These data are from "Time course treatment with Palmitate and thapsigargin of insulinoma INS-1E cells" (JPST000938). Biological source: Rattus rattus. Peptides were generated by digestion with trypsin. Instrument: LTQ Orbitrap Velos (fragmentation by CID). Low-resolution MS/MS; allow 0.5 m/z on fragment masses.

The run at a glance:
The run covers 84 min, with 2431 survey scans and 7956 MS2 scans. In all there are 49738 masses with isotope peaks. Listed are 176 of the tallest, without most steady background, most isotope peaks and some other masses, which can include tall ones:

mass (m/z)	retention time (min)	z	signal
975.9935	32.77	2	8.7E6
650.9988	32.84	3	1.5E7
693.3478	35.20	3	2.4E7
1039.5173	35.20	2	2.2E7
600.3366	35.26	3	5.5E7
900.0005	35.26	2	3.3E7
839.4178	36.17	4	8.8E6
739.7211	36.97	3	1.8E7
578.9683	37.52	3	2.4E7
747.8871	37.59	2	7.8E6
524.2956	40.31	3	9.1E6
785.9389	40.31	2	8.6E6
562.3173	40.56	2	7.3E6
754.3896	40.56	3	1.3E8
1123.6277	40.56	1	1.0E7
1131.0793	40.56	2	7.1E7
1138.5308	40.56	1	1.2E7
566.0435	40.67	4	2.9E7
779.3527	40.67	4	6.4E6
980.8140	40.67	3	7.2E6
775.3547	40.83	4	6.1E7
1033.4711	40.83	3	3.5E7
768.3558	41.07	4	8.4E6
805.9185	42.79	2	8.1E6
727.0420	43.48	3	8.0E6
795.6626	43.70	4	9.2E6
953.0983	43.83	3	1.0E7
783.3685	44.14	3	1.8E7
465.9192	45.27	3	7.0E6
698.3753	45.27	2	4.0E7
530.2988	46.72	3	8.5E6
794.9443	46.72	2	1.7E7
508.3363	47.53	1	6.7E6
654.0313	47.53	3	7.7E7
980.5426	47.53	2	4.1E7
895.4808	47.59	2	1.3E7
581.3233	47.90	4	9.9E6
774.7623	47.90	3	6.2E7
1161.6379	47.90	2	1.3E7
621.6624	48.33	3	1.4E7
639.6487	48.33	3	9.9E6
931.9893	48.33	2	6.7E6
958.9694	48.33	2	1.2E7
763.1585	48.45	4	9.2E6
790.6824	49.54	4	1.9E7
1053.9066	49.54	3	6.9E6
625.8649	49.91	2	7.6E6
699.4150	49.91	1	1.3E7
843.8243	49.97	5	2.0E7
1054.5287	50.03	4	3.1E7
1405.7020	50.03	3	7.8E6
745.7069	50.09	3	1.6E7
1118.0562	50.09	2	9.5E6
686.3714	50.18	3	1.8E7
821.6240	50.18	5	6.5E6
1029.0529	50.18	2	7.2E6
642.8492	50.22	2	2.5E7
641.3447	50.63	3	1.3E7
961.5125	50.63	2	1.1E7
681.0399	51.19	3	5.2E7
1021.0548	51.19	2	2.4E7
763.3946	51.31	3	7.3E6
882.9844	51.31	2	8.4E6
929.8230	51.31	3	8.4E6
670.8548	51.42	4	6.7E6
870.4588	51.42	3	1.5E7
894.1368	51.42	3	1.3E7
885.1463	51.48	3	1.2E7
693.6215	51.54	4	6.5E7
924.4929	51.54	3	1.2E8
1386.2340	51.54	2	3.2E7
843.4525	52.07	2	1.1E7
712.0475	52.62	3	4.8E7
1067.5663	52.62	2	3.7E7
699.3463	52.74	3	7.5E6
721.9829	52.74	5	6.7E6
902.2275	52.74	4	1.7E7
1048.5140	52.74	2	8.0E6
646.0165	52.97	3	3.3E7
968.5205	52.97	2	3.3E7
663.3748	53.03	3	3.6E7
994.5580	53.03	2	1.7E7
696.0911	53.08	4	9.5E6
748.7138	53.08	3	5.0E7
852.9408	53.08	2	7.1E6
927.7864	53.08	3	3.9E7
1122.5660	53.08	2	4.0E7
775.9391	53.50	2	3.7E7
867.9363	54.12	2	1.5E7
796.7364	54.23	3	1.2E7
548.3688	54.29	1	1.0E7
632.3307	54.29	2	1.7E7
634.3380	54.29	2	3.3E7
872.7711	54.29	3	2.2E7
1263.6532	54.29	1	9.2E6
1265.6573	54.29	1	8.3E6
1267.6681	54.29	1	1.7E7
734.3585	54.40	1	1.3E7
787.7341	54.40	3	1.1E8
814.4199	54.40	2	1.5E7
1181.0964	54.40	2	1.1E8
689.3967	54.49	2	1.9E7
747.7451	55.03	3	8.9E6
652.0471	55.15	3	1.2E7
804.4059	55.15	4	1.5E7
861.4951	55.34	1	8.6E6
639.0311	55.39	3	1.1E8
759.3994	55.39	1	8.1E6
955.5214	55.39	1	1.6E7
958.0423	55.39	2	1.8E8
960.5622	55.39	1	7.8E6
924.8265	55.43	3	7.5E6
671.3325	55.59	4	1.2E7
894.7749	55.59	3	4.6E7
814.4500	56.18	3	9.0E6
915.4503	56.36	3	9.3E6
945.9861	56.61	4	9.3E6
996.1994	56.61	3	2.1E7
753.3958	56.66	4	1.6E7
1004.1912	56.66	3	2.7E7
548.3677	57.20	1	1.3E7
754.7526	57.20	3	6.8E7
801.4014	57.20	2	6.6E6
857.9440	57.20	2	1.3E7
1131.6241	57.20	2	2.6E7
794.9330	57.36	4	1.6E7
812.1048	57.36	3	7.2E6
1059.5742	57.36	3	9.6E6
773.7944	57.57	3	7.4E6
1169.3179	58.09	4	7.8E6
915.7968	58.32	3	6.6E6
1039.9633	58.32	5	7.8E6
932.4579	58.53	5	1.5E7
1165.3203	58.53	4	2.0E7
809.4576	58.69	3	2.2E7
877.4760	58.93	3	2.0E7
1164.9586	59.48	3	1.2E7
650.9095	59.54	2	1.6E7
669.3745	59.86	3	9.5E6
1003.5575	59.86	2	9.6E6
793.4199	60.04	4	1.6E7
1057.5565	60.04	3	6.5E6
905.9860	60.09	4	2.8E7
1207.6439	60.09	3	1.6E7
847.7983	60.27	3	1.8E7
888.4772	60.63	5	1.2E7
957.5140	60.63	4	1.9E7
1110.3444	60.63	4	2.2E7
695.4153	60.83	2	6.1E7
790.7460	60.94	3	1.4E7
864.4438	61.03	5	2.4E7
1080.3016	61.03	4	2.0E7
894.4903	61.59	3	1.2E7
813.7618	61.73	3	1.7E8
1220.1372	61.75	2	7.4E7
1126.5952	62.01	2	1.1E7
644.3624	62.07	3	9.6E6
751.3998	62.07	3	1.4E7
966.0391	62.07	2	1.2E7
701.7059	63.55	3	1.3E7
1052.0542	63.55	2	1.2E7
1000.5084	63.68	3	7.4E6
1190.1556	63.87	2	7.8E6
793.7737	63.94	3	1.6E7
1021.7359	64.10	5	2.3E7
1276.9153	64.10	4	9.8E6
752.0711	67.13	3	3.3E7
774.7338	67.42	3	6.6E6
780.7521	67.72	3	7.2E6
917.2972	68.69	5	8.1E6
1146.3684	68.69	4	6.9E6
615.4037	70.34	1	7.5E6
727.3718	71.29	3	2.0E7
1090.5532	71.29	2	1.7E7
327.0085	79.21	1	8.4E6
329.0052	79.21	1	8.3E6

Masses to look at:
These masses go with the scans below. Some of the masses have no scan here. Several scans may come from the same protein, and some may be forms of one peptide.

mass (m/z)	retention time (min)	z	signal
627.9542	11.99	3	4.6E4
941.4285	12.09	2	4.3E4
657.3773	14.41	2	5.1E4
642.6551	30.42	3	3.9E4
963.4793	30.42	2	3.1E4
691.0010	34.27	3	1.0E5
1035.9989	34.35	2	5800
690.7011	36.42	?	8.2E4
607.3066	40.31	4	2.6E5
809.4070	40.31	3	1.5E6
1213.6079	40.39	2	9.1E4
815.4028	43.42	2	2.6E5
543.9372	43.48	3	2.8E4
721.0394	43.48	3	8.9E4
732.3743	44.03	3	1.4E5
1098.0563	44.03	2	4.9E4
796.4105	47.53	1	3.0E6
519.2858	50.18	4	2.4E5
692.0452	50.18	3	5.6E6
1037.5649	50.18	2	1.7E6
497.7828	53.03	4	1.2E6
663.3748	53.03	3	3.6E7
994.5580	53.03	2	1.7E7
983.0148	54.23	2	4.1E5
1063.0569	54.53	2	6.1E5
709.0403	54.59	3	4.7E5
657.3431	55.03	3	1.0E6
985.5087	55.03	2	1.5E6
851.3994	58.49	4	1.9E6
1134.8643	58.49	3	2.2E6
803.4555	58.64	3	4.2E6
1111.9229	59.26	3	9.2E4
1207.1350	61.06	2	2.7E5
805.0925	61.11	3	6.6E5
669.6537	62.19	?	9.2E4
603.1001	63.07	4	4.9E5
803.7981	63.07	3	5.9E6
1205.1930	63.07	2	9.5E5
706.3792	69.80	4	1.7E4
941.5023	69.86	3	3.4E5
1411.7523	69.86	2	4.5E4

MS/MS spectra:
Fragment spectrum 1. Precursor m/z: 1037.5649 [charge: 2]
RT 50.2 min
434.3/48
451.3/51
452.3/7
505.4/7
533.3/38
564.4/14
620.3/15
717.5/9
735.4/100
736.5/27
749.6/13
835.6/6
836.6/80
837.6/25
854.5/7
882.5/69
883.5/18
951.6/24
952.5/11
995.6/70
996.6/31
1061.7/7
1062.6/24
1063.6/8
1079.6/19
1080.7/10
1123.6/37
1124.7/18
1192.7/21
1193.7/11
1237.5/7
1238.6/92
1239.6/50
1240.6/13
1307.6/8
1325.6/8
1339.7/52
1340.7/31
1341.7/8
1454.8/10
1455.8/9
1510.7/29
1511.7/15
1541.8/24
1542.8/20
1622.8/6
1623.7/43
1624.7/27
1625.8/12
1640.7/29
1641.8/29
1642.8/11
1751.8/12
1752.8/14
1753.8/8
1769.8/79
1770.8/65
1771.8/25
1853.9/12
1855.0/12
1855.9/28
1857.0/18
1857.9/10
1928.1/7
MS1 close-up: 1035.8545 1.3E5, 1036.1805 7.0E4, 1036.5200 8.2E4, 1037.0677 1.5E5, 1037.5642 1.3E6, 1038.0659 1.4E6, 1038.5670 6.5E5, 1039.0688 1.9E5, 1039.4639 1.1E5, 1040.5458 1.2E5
What each peak is:
b1: 434.3
y1: 451.3
y1 iso1: 452.3
a2: 505.4
b2: 533.3
y2: 564.4
b3: 620.3
b4-H2O: 717.5
b4: 735.4
b4 iso1: 736.5
y4: 749.6
y5: 836.6
y5 iso1: 837.6
a5: 854.5
b5: 882.5
b5 iso1: 883.5
y6: 951.6
y6 iso1: 952.5
b6: 995.6
b6 iso1: 996.6
y7-H2O: 1061.7
y7-NH3: 1062.6
y7-NH3 iso1: 1063.6
y7: 1079.6
y7 iso1: 1080.7
b7: 1123.6
b7 iso1: 1124.7
y8: 1192.7
y8 iso1: 1193.7
b8: 1238.6
b8 iso1: 1239.6
b9-H2O: 1307.6
b9: 1325.6
y9: 1339.7
y9 iso1: 1340.7
y10: 1454.8
y10 iso1: 1455.8
b11: 1510.7
b11 iso1: 1511.7
y11: 1541.8
y11 iso1: 1542.8
y12-H2O: 1622.8
b12: 1623.7
b12 iso1: 1624.7
y12: 1640.7
y12 iso1: 1641.8
Best candidate: (itraq8)-EVSDFIQDSGQIK(itraq8) (almost certain, 99%)

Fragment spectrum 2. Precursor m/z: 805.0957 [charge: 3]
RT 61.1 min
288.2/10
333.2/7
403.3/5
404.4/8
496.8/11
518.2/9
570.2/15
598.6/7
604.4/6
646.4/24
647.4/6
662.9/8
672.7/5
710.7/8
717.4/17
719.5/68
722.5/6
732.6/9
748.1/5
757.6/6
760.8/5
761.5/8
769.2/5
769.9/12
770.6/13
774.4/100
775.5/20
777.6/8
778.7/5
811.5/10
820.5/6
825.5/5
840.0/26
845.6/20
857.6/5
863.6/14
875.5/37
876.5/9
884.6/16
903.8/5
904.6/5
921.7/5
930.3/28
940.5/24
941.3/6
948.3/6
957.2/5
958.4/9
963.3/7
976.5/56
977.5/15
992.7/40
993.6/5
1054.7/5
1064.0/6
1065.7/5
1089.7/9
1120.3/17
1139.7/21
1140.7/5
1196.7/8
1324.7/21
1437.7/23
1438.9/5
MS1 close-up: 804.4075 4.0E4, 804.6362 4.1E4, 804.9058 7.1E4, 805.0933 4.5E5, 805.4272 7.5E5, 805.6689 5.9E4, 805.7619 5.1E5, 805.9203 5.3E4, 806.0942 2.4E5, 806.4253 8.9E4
What each peak is:
y2: 288.2
y3: 403.3
b1: 404.4
y4: 518.2
b3: 604.4
y5: 646.4
y5 iso1: 647.4
b9(2+): 662.9
y6: 717.4
b10(2+): 719.5
b4: 732.6
b11(2+): 769.9
y7: 774.4
y7 iso1: 775.5
b12-H2O(2+): 811.5
b12(2+): 820.5
b13-H2O(2+): 840.0
b5: 845.6
y8: 875.5
y8 iso1: 876.5
b14(2+): 884.6
y9: 976.5
y9 iso1: 977.5
b6: 992.7
b6 iso1: 993.6
b17-H2O(2+): 1054.7
y10: 1089.7
b18(2+): 1120.3
b7: 1139.7
b7 iso1: 1140.7
b8: 1196.7
b9: 1324.7
b10: 1437.7
b10 iso1: 1438.9
Best candidate: (itraq8)-VAEQLFFGQITTGAQDDLR (almost certain, 99%)

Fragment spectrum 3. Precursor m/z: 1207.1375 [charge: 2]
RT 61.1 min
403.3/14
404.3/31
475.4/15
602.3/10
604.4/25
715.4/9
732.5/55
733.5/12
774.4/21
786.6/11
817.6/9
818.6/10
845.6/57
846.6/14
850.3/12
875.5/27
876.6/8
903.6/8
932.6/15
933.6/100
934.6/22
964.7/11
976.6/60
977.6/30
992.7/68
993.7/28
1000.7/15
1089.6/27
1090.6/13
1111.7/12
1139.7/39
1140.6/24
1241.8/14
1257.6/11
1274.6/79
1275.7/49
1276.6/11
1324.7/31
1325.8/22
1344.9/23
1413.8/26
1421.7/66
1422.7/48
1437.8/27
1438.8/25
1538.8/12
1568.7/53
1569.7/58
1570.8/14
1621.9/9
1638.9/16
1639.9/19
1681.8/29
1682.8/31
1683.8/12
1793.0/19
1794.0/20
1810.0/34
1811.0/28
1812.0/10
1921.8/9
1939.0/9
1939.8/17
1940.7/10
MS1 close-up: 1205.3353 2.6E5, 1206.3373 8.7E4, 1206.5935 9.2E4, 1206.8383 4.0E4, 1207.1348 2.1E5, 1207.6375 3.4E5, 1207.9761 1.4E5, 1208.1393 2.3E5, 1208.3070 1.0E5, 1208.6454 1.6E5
Same neutral mass as scan 2, in a different charge state and at about the same time. Recurring here: that scan's b7, b9, b10, y3, y7, y8, y9 and y10.
What each peak is:
y3: 403.3
b1: 404.3
b2: 475.4
b3: 604.4
b4-NH3: 715.4
b4: 732.5
b4 iso1: 733.5
y7: 774.4
a5: 817.6
b5: 845.6
b5 iso1: 846.6
y8: 875.5
y8 iso1: 876.6
a6: 964.7
y9: 976.6
y9 iso1: 977.6
b6: 992.7
b6 iso1: 993.7
y10: 1089.6
y10 iso1: 1090.6
a7: 1111.7
b7: 1139.7
b7 iso1: 1140.6
y12-NH3: 1257.6
y12: 1274.6
y12 iso1: 1275.7
b9: 1324.7
b9 iso1: 1325.8
y13: 1421.7
y13 iso1: 1422.7
b10: 1437.8
b10 iso1: 1438.8
b11: 1538.8
y14: 1568.7
y14 iso1: 1569.7
b12-H2O: 1621.9
b12: 1639.9
y15: 1681.8
y15 iso1: 1682.8
y16-NH3: 1793.0
y16-NH3 iso1: 1794.0
y16: 1810.0
y16 iso1: 1811.0
y17: 1939.0
Best candidate: (itraq8)-VAEQLFFGQITTGAQDDLR (almost certain, 99%)

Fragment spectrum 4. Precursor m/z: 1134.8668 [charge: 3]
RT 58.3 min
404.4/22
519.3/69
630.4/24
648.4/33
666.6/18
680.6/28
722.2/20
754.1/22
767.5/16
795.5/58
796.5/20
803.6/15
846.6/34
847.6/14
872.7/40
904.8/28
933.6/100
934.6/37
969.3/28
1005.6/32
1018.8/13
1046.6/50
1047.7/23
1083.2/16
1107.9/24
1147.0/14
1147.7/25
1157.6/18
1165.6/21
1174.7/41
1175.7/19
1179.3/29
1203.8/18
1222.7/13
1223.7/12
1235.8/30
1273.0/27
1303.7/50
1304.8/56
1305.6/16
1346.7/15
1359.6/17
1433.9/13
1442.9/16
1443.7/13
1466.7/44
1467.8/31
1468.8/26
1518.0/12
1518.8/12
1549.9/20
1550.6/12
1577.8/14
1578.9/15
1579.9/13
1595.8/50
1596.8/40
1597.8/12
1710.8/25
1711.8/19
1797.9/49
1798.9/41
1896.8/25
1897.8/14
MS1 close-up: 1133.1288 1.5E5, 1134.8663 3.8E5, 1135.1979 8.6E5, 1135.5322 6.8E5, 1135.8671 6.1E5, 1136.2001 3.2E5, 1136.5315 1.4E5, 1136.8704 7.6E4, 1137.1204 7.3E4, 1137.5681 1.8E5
What each peak is:
b1: 404.4
b2: 519.3
y6: 630.4
b3: 648.4
b9(2+): 680.6
b10(2+): 754.1
a4: 767.5
b4: 795.5
b4 iso1: 796.5
b11(2+): 803.6
y8: 846.6
y8 iso1: 847.6
b13(2+): 904.8
y9: 933.6
y9 iso1: 934.6
b14(2+): 969.3
b6: 1005.6
y10: 1046.6
y10 iso1: 1047.7
b7-H2O: 1147.7
y11-NH3: 1157.6
b7: 1165.6
y11: 1174.7
y11 iso1: 1175.7
b17(2+): 1179.3
b8: 1222.7
b8 iso1: 1223.7
b18(2+): 1235.8
y12: 1303.7
y23(2+): 1304.8
b9: 1359.6
y25-H2O(2+): 1433.9
y25(2+): 1442.9
y13: 1466.7
y13 iso1: 1467.8
y14: 1595.8
y14 iso1: 1596.8
y15: 1710.8
y15 iso1: 1711.8
y16: 1797.9
y16 iso1: 1798.9
y17: 1896.8
y17 iso1: 1897.8
Best candidate: (itraq8)-VDEFPLC(cam)GHM(ox)VSDEYEQLSSEALEAAR (almost certain, 99%)

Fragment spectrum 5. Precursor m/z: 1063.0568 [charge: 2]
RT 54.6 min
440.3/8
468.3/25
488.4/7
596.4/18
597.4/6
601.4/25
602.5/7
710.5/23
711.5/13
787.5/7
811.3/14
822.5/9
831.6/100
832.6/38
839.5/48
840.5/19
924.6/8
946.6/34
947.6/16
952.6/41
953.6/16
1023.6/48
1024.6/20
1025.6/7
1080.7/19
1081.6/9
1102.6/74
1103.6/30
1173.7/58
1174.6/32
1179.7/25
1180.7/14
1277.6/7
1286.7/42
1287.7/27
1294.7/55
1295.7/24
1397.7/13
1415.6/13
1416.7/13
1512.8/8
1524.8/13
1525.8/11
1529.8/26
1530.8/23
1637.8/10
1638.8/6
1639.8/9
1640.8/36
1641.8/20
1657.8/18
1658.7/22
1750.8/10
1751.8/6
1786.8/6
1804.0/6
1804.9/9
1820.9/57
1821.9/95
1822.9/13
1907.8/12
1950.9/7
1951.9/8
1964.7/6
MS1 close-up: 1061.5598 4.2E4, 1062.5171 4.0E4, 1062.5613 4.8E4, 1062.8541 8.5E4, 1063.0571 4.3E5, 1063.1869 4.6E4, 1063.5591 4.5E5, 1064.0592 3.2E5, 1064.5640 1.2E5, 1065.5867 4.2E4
What each peak is:
a1: 440.3
b1: 468.3
y4: 488.4
b2: 596.4
b2 iso1: 597.4
y5: 601.4
y5 iso1: 602.5
b3: 710.5
b3 iso1: 711.5
b4-NH3: 822.5
y7: 831.6
y7 iso1: 832.6
b4: 839.5
b4 iso1: 840.5
a5: 924.6
y8: 946.6
y8 iso1: 947.6
b5: 952.6
b5 iso1: 953.6
b6: 1023.6
b6 iso1: 1024.6
b7: 1080.7
b7 iso1: 1081.6
y10: 1102.6
y10 iso1: 1103.6
y11: 1173.7
y11 iso1: 1174.6
b8: 1179.7
b8 iso1: 1180.7
b9-NH3: 1277.6
y12: 1286.7
y12 iso1: 1287.7
b9: 1294.7
b9 iso1: 1295.7
y13-H2O: 1397.7
y13: 1415.6
y13 iso1: 1416.7
y14-NH3: 1512.8
b11: 1524.8
b11 iso1: 1525.8
y14: 1529.8
y14 iso1: 1530.8
b12: 1637.8
b12 iso1: 1638.8
y15-H2O: 1639.8
y15: 1657.8
y15 iso1: 1658.7
b13: 1750.8
b13 iso1: 1751.8
b14-H2O: 1804.0
b14: 1821.9
b14 iso1: 1822.9
b15: 1950.9
b15 iso1: 1951.9
Best candidate: (itraq8)-YQNELAGVDTELLAER (almost certain, 99%)

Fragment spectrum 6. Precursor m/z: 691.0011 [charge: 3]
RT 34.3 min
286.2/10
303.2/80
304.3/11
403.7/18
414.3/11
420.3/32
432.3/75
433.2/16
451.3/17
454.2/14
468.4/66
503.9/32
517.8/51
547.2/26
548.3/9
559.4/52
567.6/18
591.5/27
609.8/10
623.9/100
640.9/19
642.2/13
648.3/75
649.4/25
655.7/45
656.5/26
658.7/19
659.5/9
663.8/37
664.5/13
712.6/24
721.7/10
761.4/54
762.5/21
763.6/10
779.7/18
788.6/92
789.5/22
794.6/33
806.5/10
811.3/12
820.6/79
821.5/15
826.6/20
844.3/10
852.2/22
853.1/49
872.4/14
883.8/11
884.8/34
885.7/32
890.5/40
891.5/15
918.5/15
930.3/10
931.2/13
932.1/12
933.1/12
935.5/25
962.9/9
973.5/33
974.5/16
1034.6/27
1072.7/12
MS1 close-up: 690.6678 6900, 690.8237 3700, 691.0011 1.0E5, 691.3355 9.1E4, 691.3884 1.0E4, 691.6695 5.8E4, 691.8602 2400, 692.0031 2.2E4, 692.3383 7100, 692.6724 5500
What each peak is:
y2-NH3: 286.2
y2: 303.2
b4(2+): 403.7
b1: 420.3
y3: 432.3
y3 iso1: 433.2
b5(2+): 468.4
b6(2+): 517.8
y4: 547.2
y4 iso1: 548.3
b7(2+): 591.5
y5: 648.3
y5 iso1: 649.4
b8(2+): 655.7
b9(2+): 712.6
y6: 761.4
y6 iso1: 762.5
b4: 806.5
b11(2+): 820.6
y13(2+): 826.6
b12(2+): 884.8
y7: 890.5
y7 iso1: 891.5
b5-NH3: 918.5
b5: 935.5
b6: 1034.6
Best candidate: (itraq8)-DRTEEVM(ox)ELTDEQR (almost certain, 99%)

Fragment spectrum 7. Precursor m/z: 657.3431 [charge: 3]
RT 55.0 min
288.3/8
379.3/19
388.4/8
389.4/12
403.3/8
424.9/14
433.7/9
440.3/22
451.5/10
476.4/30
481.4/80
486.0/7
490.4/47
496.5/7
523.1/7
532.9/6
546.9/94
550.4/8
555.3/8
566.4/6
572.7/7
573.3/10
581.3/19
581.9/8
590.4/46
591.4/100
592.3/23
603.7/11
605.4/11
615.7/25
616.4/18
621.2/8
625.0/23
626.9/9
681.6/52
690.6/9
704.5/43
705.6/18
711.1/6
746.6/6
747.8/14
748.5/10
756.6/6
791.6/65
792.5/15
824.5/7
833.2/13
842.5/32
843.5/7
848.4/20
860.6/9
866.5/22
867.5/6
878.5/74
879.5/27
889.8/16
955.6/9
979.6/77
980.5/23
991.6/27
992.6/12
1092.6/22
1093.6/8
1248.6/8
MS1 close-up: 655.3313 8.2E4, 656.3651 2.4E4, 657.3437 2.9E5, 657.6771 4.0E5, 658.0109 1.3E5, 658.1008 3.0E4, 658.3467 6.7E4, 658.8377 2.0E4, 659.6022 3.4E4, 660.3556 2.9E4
What each peak is:
y2: 288.3
y3: 389.4
y4: 476.4
b6(2+): 490.4
y9(2+): 496.5
b7(2+): 546.9
y5-H2O: 573.3
b8(2+): 590.4
y5: 591.4
y5 iso1: 592.3
y11(2+): 603.7
b3: 605.4
b9-H2O(2+): 625.0
b10-H2O(2+): 681.6
b10(2+): 690.6
y6: 704.5
y6 iso1: 705.6
y13(2+) or b11(2+): 747.8
b12(2+) or y7: 791.6
b13-H2O(2+): 833.2
b5-H2O: 848.4
y8-H2O: 860.6
b5: 866.5
b5 iso1: 867.5
y8: 878.5
y8 iso1: 879.5
b6: 979.6
b6 iso1: 980.5
y9: 991.6
y9 iso1: 992.6
b7: 1092.6
b7 iso1: 1093.6
b9-H2O: 1248.6
Best candidate: (itraq8)-DGQC(cam)TLISSLDSTLR (almost certain, 99%)

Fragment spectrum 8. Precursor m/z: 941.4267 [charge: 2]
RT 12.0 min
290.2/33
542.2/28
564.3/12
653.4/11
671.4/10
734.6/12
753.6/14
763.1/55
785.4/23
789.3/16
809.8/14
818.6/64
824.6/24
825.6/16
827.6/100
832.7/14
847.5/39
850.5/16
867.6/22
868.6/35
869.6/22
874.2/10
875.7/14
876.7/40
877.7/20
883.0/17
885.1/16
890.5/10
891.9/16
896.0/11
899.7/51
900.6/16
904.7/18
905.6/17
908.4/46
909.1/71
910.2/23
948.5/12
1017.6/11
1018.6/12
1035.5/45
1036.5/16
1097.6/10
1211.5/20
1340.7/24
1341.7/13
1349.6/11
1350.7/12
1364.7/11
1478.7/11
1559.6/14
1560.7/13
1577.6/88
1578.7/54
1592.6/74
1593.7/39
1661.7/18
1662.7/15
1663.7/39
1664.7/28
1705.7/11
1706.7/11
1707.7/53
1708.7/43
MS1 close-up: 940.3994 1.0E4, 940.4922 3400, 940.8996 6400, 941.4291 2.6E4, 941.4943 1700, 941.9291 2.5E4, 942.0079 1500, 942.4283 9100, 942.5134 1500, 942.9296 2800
What each peak is:
y2: 290.2
y4: 542.2
y5: 671.4
y9(2+): 734.6
y10(2+): 763.1
y6: 785.4
y11(2+): 827.6
b5: 847.5
y12(2+): 885.1
y7: 948.5
y8: 1035.5
y8 iso1: 1036.5
b7: 1097.6
b8: 1211.5
b9: 1340.7
b9 iso1: 1341.7
b11: 1592.6
b11 iso1: 1593.7
b12: 1707.7
b12 iso1: 1708.7
Best candidate: (ac)-ADEGK(itraq8)SYNEHDDR (almost certain, 99%)

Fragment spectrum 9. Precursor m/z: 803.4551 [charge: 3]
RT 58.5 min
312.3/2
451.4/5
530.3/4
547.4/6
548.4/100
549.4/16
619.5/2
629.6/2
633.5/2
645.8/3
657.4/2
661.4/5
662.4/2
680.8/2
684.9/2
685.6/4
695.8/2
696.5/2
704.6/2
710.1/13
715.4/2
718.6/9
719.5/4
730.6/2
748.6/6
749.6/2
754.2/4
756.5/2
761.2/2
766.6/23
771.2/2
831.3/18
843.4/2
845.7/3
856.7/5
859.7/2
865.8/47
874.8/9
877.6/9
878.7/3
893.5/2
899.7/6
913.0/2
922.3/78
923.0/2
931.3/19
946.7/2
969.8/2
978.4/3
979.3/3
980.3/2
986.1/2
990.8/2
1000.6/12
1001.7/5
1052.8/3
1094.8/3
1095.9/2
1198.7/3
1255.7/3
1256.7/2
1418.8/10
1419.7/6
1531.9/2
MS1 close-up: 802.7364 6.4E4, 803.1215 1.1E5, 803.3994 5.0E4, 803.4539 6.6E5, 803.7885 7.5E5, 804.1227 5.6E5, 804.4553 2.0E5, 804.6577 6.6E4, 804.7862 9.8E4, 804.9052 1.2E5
What each peak is:
y1: 451.4
y2: 548.4
b10-H2O(2+): 619.5
y3: 661.4
y3 iso1: 662.4
b4: 685.6
b11(2+): 710.1
y4-H2O: 730.6
y4: 748.6
y4 iso1: 749.6
b12(2+): 766.6
b13(2+): 831.3
b14-H2O(2+): 865.8
b14(2+): 874.8
y5: 877.6
y5 iso1: 878.7
b6: 899.7
b15-H2O(2+): 922.3
b15(2+): 931.3
y6: 990.8
b7: 1000.6
b7 iso1: 1001.7
b9: 1198.7
b10: 1255.7
b10 iso1: 1256.7
b11: 1418.8
b11 iso1: 1419.7
b12: 1531.9
Best candidate: (itraq8)-LD(-h2o)GLVDTPTGYIESLPK(itraq8) (more likely than not, 70%); or (itraq8)-LDGLVD(-h2o)TPTGYIESLPK(itraq8) (less likely, 10%)
Same sequence; the site is what is uncertain.

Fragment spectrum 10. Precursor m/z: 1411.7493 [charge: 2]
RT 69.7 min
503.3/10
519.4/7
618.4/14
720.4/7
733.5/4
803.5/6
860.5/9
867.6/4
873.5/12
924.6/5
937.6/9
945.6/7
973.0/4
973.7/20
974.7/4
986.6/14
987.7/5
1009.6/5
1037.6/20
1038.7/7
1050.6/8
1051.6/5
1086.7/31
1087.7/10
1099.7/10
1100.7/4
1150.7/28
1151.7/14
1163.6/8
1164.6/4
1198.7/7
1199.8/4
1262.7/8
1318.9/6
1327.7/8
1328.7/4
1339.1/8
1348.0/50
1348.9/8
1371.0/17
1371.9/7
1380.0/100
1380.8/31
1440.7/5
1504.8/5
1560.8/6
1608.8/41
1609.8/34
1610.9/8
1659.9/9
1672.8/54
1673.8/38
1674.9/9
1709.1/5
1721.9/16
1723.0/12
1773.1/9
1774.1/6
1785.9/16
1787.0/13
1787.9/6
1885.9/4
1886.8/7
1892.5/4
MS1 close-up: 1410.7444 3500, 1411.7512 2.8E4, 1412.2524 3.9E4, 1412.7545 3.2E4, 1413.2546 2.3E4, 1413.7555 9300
What each peak is:
y4: 503.3
b2: 519.4
y5: 618.4
b4: 720.4
y6: 733.5
b5: 867.6
b6: 924.6
y8: 937.6
a7: 1009.6
b7: 1037.6
b7 iso1: 1038.7
y9: 1050.6
y9 iso1: 1051.6
b8: 1150.7
b8 iso1: 1151.7
y10: 1163.6
y10 iso1: 1164.6
y11: 1262.7
b10: 1318.9
y13: 1504.8
b12: 1560.8
b13: 1659.9
y15: 1672.8
y15 iso1: 1673.8
b14: 1773.1
b14 iso1: 1774.1
y16: 1785.9
y16 iso1: 1787.0
Best candidate: (itraq8)-TLSNM(ox)GILPALEVILGM(ox)DDTQVR (almost certain, 99%)

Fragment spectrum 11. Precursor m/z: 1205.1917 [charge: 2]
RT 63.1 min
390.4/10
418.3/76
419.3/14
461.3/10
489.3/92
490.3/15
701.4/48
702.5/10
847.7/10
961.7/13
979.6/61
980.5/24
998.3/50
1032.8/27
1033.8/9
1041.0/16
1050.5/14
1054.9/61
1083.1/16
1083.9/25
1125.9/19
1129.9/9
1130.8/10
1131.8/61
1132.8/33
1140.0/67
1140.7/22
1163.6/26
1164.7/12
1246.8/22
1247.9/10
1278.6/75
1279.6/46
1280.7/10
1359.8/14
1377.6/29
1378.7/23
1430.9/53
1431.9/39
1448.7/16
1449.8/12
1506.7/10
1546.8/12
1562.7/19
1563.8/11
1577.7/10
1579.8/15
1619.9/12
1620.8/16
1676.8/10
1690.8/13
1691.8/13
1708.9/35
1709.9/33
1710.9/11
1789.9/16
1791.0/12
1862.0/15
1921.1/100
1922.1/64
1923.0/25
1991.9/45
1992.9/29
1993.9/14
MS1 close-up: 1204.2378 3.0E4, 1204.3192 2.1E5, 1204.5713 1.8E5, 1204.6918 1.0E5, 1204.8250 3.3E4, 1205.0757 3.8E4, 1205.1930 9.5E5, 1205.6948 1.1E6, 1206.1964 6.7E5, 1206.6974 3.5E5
What each peak is:
a1: 390.4
b1: 418.3
b1 iso1: 419.3
a2: 461.3
b2: 489.3
b2 iso1: 490.3
b4: 701.4
b4 iso1: 702.5
y5: 847.7
y6: 961.7
b6: 979.6
b6 iso1: 980.5
b13(2+): 998.3
y7: 1032.8
y7 iso1: 1033.8
b7: 1050.5
b14(2+): 1054.9
b15(2+): 1083.1
y8: 1131.8
y8 iso1: 1132.8
b16(2+): 1140.0
b8: 1163.6
b8 iso1: 1164.7
y9: 1246.8
y9 iso1: 1247.9
b9: 1278.6
b9 iso1: 1279.6
y10 or b10-H2O: 1359.8
b10: 1377.6
b10 iso1: 1378.7
y11: 1430.9
y11 iso1: 1431.9
b11: 1448.7
b11 iso1: 1449.8
b12: 1562.7
b12 iso1: 1563.8
y13: 1708.9
y13 iso1: 1709.9
y15: 1921.1
y15 iso1: 1922.1
Best candidate: (itraq8)-LAPDYDALDVANK(itraq8)IGII (almost certain, 99%)

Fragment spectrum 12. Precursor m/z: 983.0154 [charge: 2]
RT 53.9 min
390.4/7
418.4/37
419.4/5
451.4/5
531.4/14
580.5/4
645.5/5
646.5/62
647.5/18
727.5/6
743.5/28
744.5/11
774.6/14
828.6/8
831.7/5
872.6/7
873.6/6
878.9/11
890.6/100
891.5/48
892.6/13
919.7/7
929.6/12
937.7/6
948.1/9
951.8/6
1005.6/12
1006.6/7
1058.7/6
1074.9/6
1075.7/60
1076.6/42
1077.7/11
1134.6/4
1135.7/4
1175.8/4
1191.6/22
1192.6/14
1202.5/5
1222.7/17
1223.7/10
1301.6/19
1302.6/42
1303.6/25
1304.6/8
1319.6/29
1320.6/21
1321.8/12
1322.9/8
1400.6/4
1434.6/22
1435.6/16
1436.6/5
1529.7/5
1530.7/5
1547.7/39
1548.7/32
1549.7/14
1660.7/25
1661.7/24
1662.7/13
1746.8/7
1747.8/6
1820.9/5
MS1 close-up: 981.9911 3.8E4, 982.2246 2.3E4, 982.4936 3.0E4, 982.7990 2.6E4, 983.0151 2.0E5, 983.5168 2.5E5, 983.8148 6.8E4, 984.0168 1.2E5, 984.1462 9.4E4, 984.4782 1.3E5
What each peak is:
a1: 390.4
b1: 418.4
b1 iso1: 419.4
b2: 531.4
y6 or b3: 646.5
y7: 743.5
y7 iso1: 744.5
b4: 774.6
b5: 831.7
y8-H2O: 872.6
y8: 890.6
y8 iso1: 891.5
y9: 1005.6
y9 iso1: 1006.6
b7-NH3: 1058.7
b7: 1075.7
b7 iso1: 1076.6
y10: 1134.6
y11: 1191.6
y11 iso1: 1192.6
b8: 1222.7
b8 iso1: 1223.7
b9-H2O or y12-H2O: 1301.6
b9-NH3 or y12-NH3: 1302.6
y12 or b9: 1319.6
y13: 1434.6
y13 iso1: 1435.6
y14-H2O: 1529.7
y14: 1547.7
y14 iso1: 1548.7
Best candidate: (itraq8)-ILDQGEDFPASELAR (almost certain, 99%)

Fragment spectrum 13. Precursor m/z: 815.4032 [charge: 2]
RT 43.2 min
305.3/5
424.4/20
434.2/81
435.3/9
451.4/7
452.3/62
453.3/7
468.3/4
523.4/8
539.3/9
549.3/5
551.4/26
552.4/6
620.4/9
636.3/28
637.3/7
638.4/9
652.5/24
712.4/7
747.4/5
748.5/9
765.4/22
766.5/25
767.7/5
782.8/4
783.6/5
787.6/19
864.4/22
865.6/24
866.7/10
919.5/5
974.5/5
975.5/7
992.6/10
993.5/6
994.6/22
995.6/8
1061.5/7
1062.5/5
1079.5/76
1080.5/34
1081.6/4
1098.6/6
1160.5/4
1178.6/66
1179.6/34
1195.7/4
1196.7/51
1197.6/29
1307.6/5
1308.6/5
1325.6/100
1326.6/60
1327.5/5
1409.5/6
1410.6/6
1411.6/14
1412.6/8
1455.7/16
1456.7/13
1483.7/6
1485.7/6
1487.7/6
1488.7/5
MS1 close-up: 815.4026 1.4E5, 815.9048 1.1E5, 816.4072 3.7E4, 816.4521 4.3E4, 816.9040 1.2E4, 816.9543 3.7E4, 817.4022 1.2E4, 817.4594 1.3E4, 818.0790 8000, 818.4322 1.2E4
What each peak is:
a1: 424.4
y4: 434.2
y4 iso1: 435.3
b1: 452.3
b1 iso1: 453.3
a2: 523.4
y5: 549.3
b2: 551.4
b2 iso1: 552.4
b3-H2O: 620.4
y6: 636.3
y6 iso1: 637.3
b3: 638.4
y7-H2O: 747.4
b4-H2O: 748.5
y7: 765.4
b4: 766.5
b4 iso1: 767.7
y8: 864.4
b5: 865.6
b5 iso1: 866.7
y9-H2O: 974.5
y9-NH3: 975.5
y9: 992.6
y9 iso1: 993.5
b6: 994.6
b6 iso1: 995.6
y10-H2O: 1061.5
y10: 1079.5
y10 iso1: 1080.5
b7: 1081.6
y11-H2O: 1160.5
y11: 1178.6
y11 iso1: 1179.6
b8: 1196.7
b8 iso1: 1197.6
b11: 1455.7
b11 iso1: 1456.7
Best candidate: (itraq8)-FVSQVESDSGDR (almost certain, 99%)

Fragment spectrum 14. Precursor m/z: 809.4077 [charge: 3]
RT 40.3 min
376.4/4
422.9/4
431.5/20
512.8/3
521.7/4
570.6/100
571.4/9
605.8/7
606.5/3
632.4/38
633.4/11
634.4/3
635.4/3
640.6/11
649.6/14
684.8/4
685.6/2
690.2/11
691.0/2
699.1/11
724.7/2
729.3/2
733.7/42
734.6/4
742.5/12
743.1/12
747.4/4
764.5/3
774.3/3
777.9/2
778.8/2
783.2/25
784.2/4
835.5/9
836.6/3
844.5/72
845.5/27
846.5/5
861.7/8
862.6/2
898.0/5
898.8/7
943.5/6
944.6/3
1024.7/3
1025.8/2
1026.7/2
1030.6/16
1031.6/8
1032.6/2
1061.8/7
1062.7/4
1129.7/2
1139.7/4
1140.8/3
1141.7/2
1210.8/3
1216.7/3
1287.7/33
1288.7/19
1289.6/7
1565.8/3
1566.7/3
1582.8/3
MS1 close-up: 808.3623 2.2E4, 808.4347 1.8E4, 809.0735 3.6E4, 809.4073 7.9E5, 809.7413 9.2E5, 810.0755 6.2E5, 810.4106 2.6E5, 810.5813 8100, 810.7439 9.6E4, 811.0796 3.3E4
What each peak is:
b1: 376.4
b5(2+): 431.5
b7(2+): 570.6
y6: 632.4
y6 iso1: 633.4
b9-H2O(2+): 640.6
b9(2+): 649.6
b10-H2O(2+): 690.2
b10(2+): 699.1
b11-H2O(2+): 733.7
b11(2+): 742.5
y7: 747.4
b12-H2O(2+) or y15(2+): 783.2
y8: 844.5
y8 iso1: 845.5
b5: 861.7
b5 iso1: 862.6
b14(2+): 898.0
y9: 943.5
y9 iso1: 944.6
b6: 1024.7
b6 iso1: 1025.8
y10: 1030.6
y10 iso1: 1031.6
y11: 1129.7
b7: 1139.7
b7 iso1: 1140.8
b8: 1210.8
y12: 1216.7
y13: 1287.7
y13 iso1: 1288.7
y15: 1565.8
y15 iso1: 1566.7
b12: 1582.8
Best candidate: (itraq8)-ALRTDYN(deam)ASVSVPDSSGPER (almost certain, 99%)

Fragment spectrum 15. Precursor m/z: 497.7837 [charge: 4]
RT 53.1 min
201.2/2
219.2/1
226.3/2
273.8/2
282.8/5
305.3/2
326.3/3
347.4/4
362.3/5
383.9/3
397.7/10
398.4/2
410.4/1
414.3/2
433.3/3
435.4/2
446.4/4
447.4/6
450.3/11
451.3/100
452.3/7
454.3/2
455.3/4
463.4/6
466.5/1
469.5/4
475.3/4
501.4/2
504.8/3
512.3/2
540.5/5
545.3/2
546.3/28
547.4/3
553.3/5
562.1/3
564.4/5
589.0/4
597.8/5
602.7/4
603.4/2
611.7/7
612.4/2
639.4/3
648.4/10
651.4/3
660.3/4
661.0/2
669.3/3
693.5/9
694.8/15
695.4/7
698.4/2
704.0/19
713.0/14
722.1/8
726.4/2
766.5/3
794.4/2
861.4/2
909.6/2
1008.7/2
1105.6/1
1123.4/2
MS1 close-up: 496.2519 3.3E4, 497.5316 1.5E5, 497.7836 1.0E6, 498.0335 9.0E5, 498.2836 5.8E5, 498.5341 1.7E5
What each peak is:
y1(2+): 226.3
y2(2+): 282.8
y3(2+): 326.3
b1: 362.3
y4(2+): 383.9
b5(2+): 397.7
a2: 447.4
y1: 451.3
y1 iso1: 452.3
b6(2+): 455.3
b2: 475.3
b7(2+): 504.8
y7(2+): 540.5
b3: 546.3
b8-H2O(2+): 553.3
y2: 564.4
y8(2+): 597.8
y9-H2O(2+): 639.4
y9(2+): 648.4
y3: 651.4
b10-H2O(2+): 660.3
b10(2+): 669.3
b4: 693.5
b11-H2O(2+): 704.0
b11(2+) or y10-H2O(2+): 713.0
y10(2+): 722.1
y4: 766.5
b5: 794.4
b6: 909.6
Best candidate: (itraq8)-GLAFTDVDVDSIK(itraq8) (almost certain, 99%)

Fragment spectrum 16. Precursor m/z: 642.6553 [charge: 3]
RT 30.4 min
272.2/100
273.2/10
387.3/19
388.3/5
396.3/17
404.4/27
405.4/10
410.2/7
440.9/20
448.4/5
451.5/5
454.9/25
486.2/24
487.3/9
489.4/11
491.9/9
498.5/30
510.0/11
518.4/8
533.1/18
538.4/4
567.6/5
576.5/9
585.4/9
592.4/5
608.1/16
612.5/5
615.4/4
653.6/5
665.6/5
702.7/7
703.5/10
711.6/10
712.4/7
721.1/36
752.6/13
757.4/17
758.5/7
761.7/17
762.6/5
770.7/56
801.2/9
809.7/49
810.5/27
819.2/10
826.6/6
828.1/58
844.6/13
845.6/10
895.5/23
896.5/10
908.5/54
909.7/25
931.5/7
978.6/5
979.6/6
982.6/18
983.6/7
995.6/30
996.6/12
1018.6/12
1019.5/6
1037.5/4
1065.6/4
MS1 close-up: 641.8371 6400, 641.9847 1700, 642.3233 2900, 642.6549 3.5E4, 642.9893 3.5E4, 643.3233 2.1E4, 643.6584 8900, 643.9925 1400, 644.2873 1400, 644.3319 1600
What each peak is:
y2: 272.2
y3: 387.3
y3 iso1: 388.3
b1: 404.4
b1 iso1: 405.4
y4: 486.2
y4 iso1: 487.3
b7(2+): 498.5
y10(2+): 510.0
b2: 518.4
b8-H2O(2+): 533.1
b9-H2O(2+): 576.5
y5: 585.4
b3: 665.6
b12(2+): 721.1
b4: 752.6
y7: 757.4
y7 iso1: 758.5
b13-H2O(2+) or y15(2+): 761.7
b13(2+): 770.7
b14-H2O(2+): 819.2
b14(2+): 828.1
y8: 844.6
b6: 908.5
b6 iso1: 909.7
y9: 931.5
b7-NH3: 978.6
b7: 995.6
b7 iso1: 996.6
y10: 1018.6
y10 iso1: 1019.5
b8-NH3: 1065.6
Best candidate: (itraq8)-VNM(ox)SGVSSSN(deam)GVVDPR (highly likely, 95%)

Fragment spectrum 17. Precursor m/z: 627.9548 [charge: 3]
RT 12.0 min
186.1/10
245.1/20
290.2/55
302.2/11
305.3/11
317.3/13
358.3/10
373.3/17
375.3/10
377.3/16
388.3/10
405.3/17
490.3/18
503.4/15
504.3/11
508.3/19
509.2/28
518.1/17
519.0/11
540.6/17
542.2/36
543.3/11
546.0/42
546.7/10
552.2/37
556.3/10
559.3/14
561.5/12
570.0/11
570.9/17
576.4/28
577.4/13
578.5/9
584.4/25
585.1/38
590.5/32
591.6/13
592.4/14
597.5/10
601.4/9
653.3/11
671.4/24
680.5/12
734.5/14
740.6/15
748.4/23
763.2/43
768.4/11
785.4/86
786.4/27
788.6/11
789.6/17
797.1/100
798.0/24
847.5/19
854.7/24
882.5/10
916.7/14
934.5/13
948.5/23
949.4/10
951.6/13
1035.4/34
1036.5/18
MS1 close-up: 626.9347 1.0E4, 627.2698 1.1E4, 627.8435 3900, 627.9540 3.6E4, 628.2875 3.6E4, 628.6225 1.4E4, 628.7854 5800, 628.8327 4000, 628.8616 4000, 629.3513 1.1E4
The same neutral mass as scan 8, at another charge and at about the same time. Recurring here: that scan's y2, y4, y5, y6, y7, y8, y9(2+) and y10(2+).
What each peak is:
y2: 290.2
y3: 405.3
y4: 542.2
y4 iso1: 543.3
y11(3+): 552.2
y12(3+): 590.5
b8-H2O(2+): 597.5
y5-H2O: 653.3
y5: 671.4
y9(2+): 734.5
y10(2+): 763.2
y6: 785.4
y6 iso1: 786.4
b11(2+): 797.1
b5: 847.5
b12(2+): 854.7
b6: 934.5
y7: 948.5
y7 iso1: 949.4
y8: 1035.4
y8 iso1: 1036.5
Best candidate: (ac)-ADEGK(itraq8)SYNEHDDR (almost certain, 99%)

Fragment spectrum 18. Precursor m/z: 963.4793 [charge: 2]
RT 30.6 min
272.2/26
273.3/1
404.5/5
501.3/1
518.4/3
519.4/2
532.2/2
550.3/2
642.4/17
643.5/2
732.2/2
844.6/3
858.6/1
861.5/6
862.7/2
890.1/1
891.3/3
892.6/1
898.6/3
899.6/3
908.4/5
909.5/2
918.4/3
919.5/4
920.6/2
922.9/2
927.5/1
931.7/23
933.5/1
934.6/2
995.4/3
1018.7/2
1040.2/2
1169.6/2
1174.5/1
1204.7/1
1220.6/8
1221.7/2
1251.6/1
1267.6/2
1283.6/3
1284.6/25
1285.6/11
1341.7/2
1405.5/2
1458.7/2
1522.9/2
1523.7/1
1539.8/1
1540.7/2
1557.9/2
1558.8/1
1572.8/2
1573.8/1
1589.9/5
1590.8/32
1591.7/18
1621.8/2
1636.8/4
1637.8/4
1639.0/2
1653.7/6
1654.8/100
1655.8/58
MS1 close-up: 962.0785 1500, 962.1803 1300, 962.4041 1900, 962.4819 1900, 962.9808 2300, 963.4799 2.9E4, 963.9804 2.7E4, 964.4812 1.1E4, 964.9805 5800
The same neutral mass as scan 16, at another charge and at about the same time. The peaks in common include that scan's b1, b2, b6, b7, y2, y8, y9 and y10.
What each peak is:
y2: 272.2
b1: 404.5
b2: 518.4
y11-H2O(2+): 550.3
y6: 642.4
y6 iso1: 643.5
y8: 844.6
b6-NH3: 891.3
b6: 908.4
b6 iso1: 909.5
y9: 931.7
b7: 995.4
y10: 1018.7
b9: 1169.6
b10: 1284.6
b10 iso1: 1285.6
b13: 1539.8
b13 iso1: 1540.7
b14-H2O: 1636.8
b14: 1654.8
b14 iso1: 1655.8
Best candidate: (itraq8)-VNM(ox)SGVSSSN(deam)GVVDPR (almost certain, 99%)

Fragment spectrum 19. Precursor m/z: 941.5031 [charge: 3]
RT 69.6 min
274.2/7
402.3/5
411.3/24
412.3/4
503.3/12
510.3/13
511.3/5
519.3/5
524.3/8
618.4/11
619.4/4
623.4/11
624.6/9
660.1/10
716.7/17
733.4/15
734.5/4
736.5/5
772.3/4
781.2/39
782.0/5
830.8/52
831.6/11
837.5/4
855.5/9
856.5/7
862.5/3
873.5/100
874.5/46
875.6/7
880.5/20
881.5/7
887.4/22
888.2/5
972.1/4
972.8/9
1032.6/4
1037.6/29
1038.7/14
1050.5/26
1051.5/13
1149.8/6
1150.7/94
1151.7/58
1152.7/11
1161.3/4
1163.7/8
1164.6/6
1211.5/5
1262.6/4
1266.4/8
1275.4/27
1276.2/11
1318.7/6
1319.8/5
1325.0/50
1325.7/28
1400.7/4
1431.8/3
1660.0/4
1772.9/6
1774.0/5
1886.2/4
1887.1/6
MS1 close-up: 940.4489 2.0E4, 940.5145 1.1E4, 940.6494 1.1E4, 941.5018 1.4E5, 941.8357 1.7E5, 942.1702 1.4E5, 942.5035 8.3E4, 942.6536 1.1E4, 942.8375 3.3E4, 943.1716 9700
Same neutral mass as scan 10, in a different charge state and at about the same time. The peaks in common include scan 10's b13, b14, y4, y5, y6, y9, y10 and y11.
What each peak is:
y2: 274.2
y3: 402.3
y4: 503.3
b2: 519.3
y5: 618.4
y5 iso1: 619.4
b10(2+): 660.1
b11(2+): 716.7
y6: 733.4
y6 iso1: 734.5
b12(2+): 781.2
b13(2+): 830.8
y7-H2O: 862.5
y7: 880.5
y7 iso1: 881.5
b14(2+): 887.4
b16(2+): 972.1
y9-H2O: 1032.6
b7: 1037.6
b7 iso1: 1038.7
y9: 1050.5
y9 iso1: 1051.5
b8: 1150.7
b8 iso1: 1151.7
y10: 1163.7
y10 iso1: 1164.6
y11: 1262.6
b21-H2O(2+): 1266.4
b21(2+): 1275.4
b10: 1318.7
b10 iso1: 1319.8
b22(2+): 1325.0
b11: 1431.8
b13: 1660.0
b14: 1772.9
b14 iso1: 1774.0
b15: 1886.2
Best candidate: (itraq8)-TLSNM(ox)GILPALEVILGM(ox)DDTQVR (almost certain, 99%)

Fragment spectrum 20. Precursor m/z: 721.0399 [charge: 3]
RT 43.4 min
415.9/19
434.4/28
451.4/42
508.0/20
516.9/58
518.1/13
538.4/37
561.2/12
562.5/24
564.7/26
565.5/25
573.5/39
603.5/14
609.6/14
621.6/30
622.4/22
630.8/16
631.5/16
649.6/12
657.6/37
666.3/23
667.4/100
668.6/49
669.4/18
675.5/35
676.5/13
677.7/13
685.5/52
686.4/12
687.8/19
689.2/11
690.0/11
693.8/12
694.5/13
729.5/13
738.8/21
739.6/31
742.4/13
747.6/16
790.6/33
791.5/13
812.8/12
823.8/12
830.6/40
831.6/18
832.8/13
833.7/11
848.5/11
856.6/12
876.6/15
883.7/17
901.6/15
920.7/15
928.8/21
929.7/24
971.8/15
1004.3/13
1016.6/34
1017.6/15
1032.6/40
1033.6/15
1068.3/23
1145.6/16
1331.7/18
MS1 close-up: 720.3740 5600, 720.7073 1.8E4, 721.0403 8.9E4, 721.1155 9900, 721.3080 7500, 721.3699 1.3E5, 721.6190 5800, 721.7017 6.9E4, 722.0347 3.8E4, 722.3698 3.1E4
What each peak is: no assignments
Best candidate: unassigned

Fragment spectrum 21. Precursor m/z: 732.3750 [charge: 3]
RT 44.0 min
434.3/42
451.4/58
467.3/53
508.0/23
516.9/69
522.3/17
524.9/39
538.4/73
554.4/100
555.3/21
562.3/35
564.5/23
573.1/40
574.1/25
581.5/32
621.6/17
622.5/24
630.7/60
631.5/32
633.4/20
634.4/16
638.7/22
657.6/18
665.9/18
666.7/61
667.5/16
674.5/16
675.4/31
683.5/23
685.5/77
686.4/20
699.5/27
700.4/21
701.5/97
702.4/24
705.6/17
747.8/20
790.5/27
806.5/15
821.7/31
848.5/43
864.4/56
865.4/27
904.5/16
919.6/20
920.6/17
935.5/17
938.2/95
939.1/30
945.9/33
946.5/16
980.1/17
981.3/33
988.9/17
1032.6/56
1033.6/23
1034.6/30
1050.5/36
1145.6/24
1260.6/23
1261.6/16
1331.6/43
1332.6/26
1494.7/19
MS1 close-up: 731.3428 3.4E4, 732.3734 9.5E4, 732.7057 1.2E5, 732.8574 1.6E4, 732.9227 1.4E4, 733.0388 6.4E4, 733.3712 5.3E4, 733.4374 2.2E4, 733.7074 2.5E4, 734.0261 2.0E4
What each peak is:
b1: 434.3
y1: 451.4
b6-H2O(2+): 508.0
b6(2+): 516.9
y2: 538.4
b2: 562.3
b7-H2O(2+): 564.5
b7(2+): 573.1
b8(2+): 630.7
b9(2+): 666.7
b3: 675.4
y3-H2O: 683.5
y3: 701.5
y3 iso1: 702.4
b10(2+): 747.8
b4: 790.5
y4: 864.4
y4 iso1: 865.4
b5: 904.5
y5: 935.5
b6: 1032.6
b6 iso1: 1033.6
y6: 1050.5
b7: 1145.6
b8: 1260.6
b8 iso1: 1261.6
b9: 1331.6
b9 iso1: 1332.6
b10: 1494.7
Best candidate: (itraq8)-EQLDNQLDAYM(diox)SK(itraq8) (highly likely, 90%)

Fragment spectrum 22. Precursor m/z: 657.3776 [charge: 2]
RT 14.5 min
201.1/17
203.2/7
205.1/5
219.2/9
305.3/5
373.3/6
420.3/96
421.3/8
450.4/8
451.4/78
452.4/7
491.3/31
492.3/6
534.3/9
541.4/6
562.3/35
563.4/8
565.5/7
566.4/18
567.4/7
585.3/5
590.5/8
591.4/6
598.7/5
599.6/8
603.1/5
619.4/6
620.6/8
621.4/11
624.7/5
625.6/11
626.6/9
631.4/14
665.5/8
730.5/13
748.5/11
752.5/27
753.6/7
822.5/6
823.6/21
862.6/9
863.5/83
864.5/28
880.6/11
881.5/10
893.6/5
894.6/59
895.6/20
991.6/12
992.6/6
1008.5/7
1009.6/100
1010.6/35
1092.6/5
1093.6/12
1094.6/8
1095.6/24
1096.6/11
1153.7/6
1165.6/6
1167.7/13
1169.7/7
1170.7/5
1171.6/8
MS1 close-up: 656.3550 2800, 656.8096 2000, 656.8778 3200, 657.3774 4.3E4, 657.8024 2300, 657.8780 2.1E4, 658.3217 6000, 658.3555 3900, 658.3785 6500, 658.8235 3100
What each peak is:
b1: 420.3
b1 iso1: 421.3
y1: 451.4
y1 iso1: 452.4
b2: 491.3
b2 iso1: 492.3
a3: 534.3
b3: 562.3
b3 iso1: 563.4
y2: 566.4
y2 iso1: 567.4
a4: 621.4
b4-H2O: 631.4
y3: 665.5
b5-H2O: 730.5
b5: 748.5
y4: 752.5
y4 iso1: 753.6
y5: 823.6
b6: 863.5
b6 iso1: 864.5
y6: 894.6
y6 iso1: 895.6
Best candidate: (itraq8)-DAASVDK(itraq8) (almost certain, 99%)

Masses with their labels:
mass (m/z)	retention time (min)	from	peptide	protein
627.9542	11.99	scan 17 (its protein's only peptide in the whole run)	(ac)-ADEGK(itraq8)SYNEHDDR	Nxf1 (rests on one peptide)
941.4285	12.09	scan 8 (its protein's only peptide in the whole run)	(ac)-ADEGK(itraq8)SYNEHDDR	Nxf1 (rests on one peptide)
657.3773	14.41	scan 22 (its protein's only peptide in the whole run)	(itraq8)-DAASVDK(itraq8)	Hnrnpdl (rests on one peptide)
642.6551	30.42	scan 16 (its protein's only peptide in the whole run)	(itraq8)-VNM(ox)SGVSSSN(deam)GVVDPR	Ube2v1l1 (rests on one peptide)
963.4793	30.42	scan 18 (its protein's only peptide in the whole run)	(itraq8)-VNM(ox)SGVSSSN(deam)GVVDPR	Ube2v1l1 (rests on one peptide)
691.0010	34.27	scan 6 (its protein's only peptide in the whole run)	(itraq8)-DRTEEVM(ox)ELTDEQR	Usp47 (rests on one peptide)
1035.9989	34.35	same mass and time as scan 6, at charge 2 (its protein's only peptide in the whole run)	(itraq8)-DRTEEVM(ox)ELTDEQR	Usp47 (rests on one peptide)
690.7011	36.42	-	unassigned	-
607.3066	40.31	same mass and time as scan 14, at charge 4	(itraq8)-ALRTDYN(deam)ASVSVPDSSGPER	Hnrnpk
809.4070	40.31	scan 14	(itraq8)-ALRTDYN(deam)ASVSVPDSSGPER	Hnrnpk
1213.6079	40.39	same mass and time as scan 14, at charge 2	(itraq8)-ALRTDYN(deam)ASVSVPDSSGPER	Hnrnpk
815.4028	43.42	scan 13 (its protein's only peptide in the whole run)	(itraq8)-FVSQVESDSGDR	Gck (rests on one peptide)
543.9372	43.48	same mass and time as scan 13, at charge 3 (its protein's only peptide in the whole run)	(itraq8)-FVSQVESDSGDR	Gck (rests on one peptide)
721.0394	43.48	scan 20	unassigned	-
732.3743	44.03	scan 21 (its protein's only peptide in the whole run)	(itraq8)-EQLDNQLDAYM(diox)SK(itraq8)	Chtop (rests on one peptide)
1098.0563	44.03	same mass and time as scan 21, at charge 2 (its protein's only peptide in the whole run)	(itraq8)-EQLDNQLDAYM(diox)SK(itraq8)	Chtop (rests on one peptide)
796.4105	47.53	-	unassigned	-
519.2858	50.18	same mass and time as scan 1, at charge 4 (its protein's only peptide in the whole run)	(itraq8)-EVSDFIQDSGQIK(itraq8)	Spag7 (rests on one peptide)
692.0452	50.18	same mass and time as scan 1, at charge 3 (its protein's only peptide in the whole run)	(itraq8)-EVSDFIQDSGQIK(itraq8)	Spag7 (rests on one peptide)
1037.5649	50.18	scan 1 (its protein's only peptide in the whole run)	(itraq8)-EVSDFIQDSGQIK(itraq8)	Spag7 (rests on one peptide)
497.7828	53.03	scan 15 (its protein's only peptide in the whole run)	(itraq8)-GLAFTDVDVDSIK(itraq8)	Fn1 (rests on one peptide)
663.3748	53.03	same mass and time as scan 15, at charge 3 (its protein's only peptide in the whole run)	(itraq8)-GLAFTDVDVDSIK(itraq8)	Fn1 (rests on one peptide)
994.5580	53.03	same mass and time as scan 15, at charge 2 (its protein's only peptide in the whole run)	(itraq8)-GLAFTDVDVDSIK(itraq8)	Fn1 (rests on one peptide)
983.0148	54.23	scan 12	(itraq8)-ILDQGEDFPASELAR	Erp29
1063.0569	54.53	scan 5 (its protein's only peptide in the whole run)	(itraq8)-YQNELAGVDTELLAER	Smg5 (rests on one peptide)
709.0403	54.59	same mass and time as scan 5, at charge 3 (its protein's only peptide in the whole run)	(itraq8)-YQNELAGVDTELLAER	Smg5 (rests on one peptide)
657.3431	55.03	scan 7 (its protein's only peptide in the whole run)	(itraq8)-DGQC(cam)TLISSLDSTLR	Wdr83 (rests on one peptide)
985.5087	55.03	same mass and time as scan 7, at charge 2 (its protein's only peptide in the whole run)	(itraq8)-DGQC(cam)TLISSLDSTLR	Wdr83 (rests on one peptide)
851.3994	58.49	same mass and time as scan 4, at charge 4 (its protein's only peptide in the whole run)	(itraq8)-VDEFPLC(cam)GHM(ox)VSDEYEQLSSEALEAAR	Rpl10 (rests on one peptide)
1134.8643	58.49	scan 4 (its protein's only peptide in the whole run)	(itraq8)-VDEFPLC(cam)GHM(ox)VSDEYEQLSSEALEAAR	Rpl10 (rests on one peptide)
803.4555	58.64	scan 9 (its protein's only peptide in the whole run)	(itraq8)-LD(-h2o)GLVDTPTGYIESLPK(itraq8) (site uncertain)	Nap1l1 (rests on one peptide)
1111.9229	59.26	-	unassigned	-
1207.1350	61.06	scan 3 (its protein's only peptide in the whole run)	(itraq8)-VAEQLFFGQITTGAQDDLR	Afg3l1 (rests on one peptide)
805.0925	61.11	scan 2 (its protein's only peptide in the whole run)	(itraq8)-VAEQLFFGQITTGAQDDLR	Afg3l1 (rests on one peptide)
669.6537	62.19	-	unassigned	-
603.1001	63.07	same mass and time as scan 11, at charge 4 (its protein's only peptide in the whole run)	(itraq8)-LAPDYDALDVANK(itraq8)IGII	Rpl23a (rests on one peptide)
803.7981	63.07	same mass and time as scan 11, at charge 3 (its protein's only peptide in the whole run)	(itraq8)-LAPDYDALDVANK(itraq8)IGII	Rpl23a (rests on one peptide)
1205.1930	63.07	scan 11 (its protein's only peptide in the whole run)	(itraq8)-LAPDYDALDVANK(itraq8)IGII	Rpl23a (rests on one peptide)
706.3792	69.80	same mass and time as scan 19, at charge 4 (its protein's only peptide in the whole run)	(itraq8)-TLSNM(ox)GILPALEVILGM(ox)DDTQVR	Ppp4r3a (rests on one peptide)
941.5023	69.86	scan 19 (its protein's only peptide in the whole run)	(itraq8)-TLSNM(ox)GILPALEVILGM(ox)DDTQVR	Ppp4r3a (rests on one peptide)
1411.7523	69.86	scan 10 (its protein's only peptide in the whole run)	(itraq8)-TLSNM(ox)GILPALEVILGM(ox)DDTQVR	Ppp4r3a (rests on one peptide)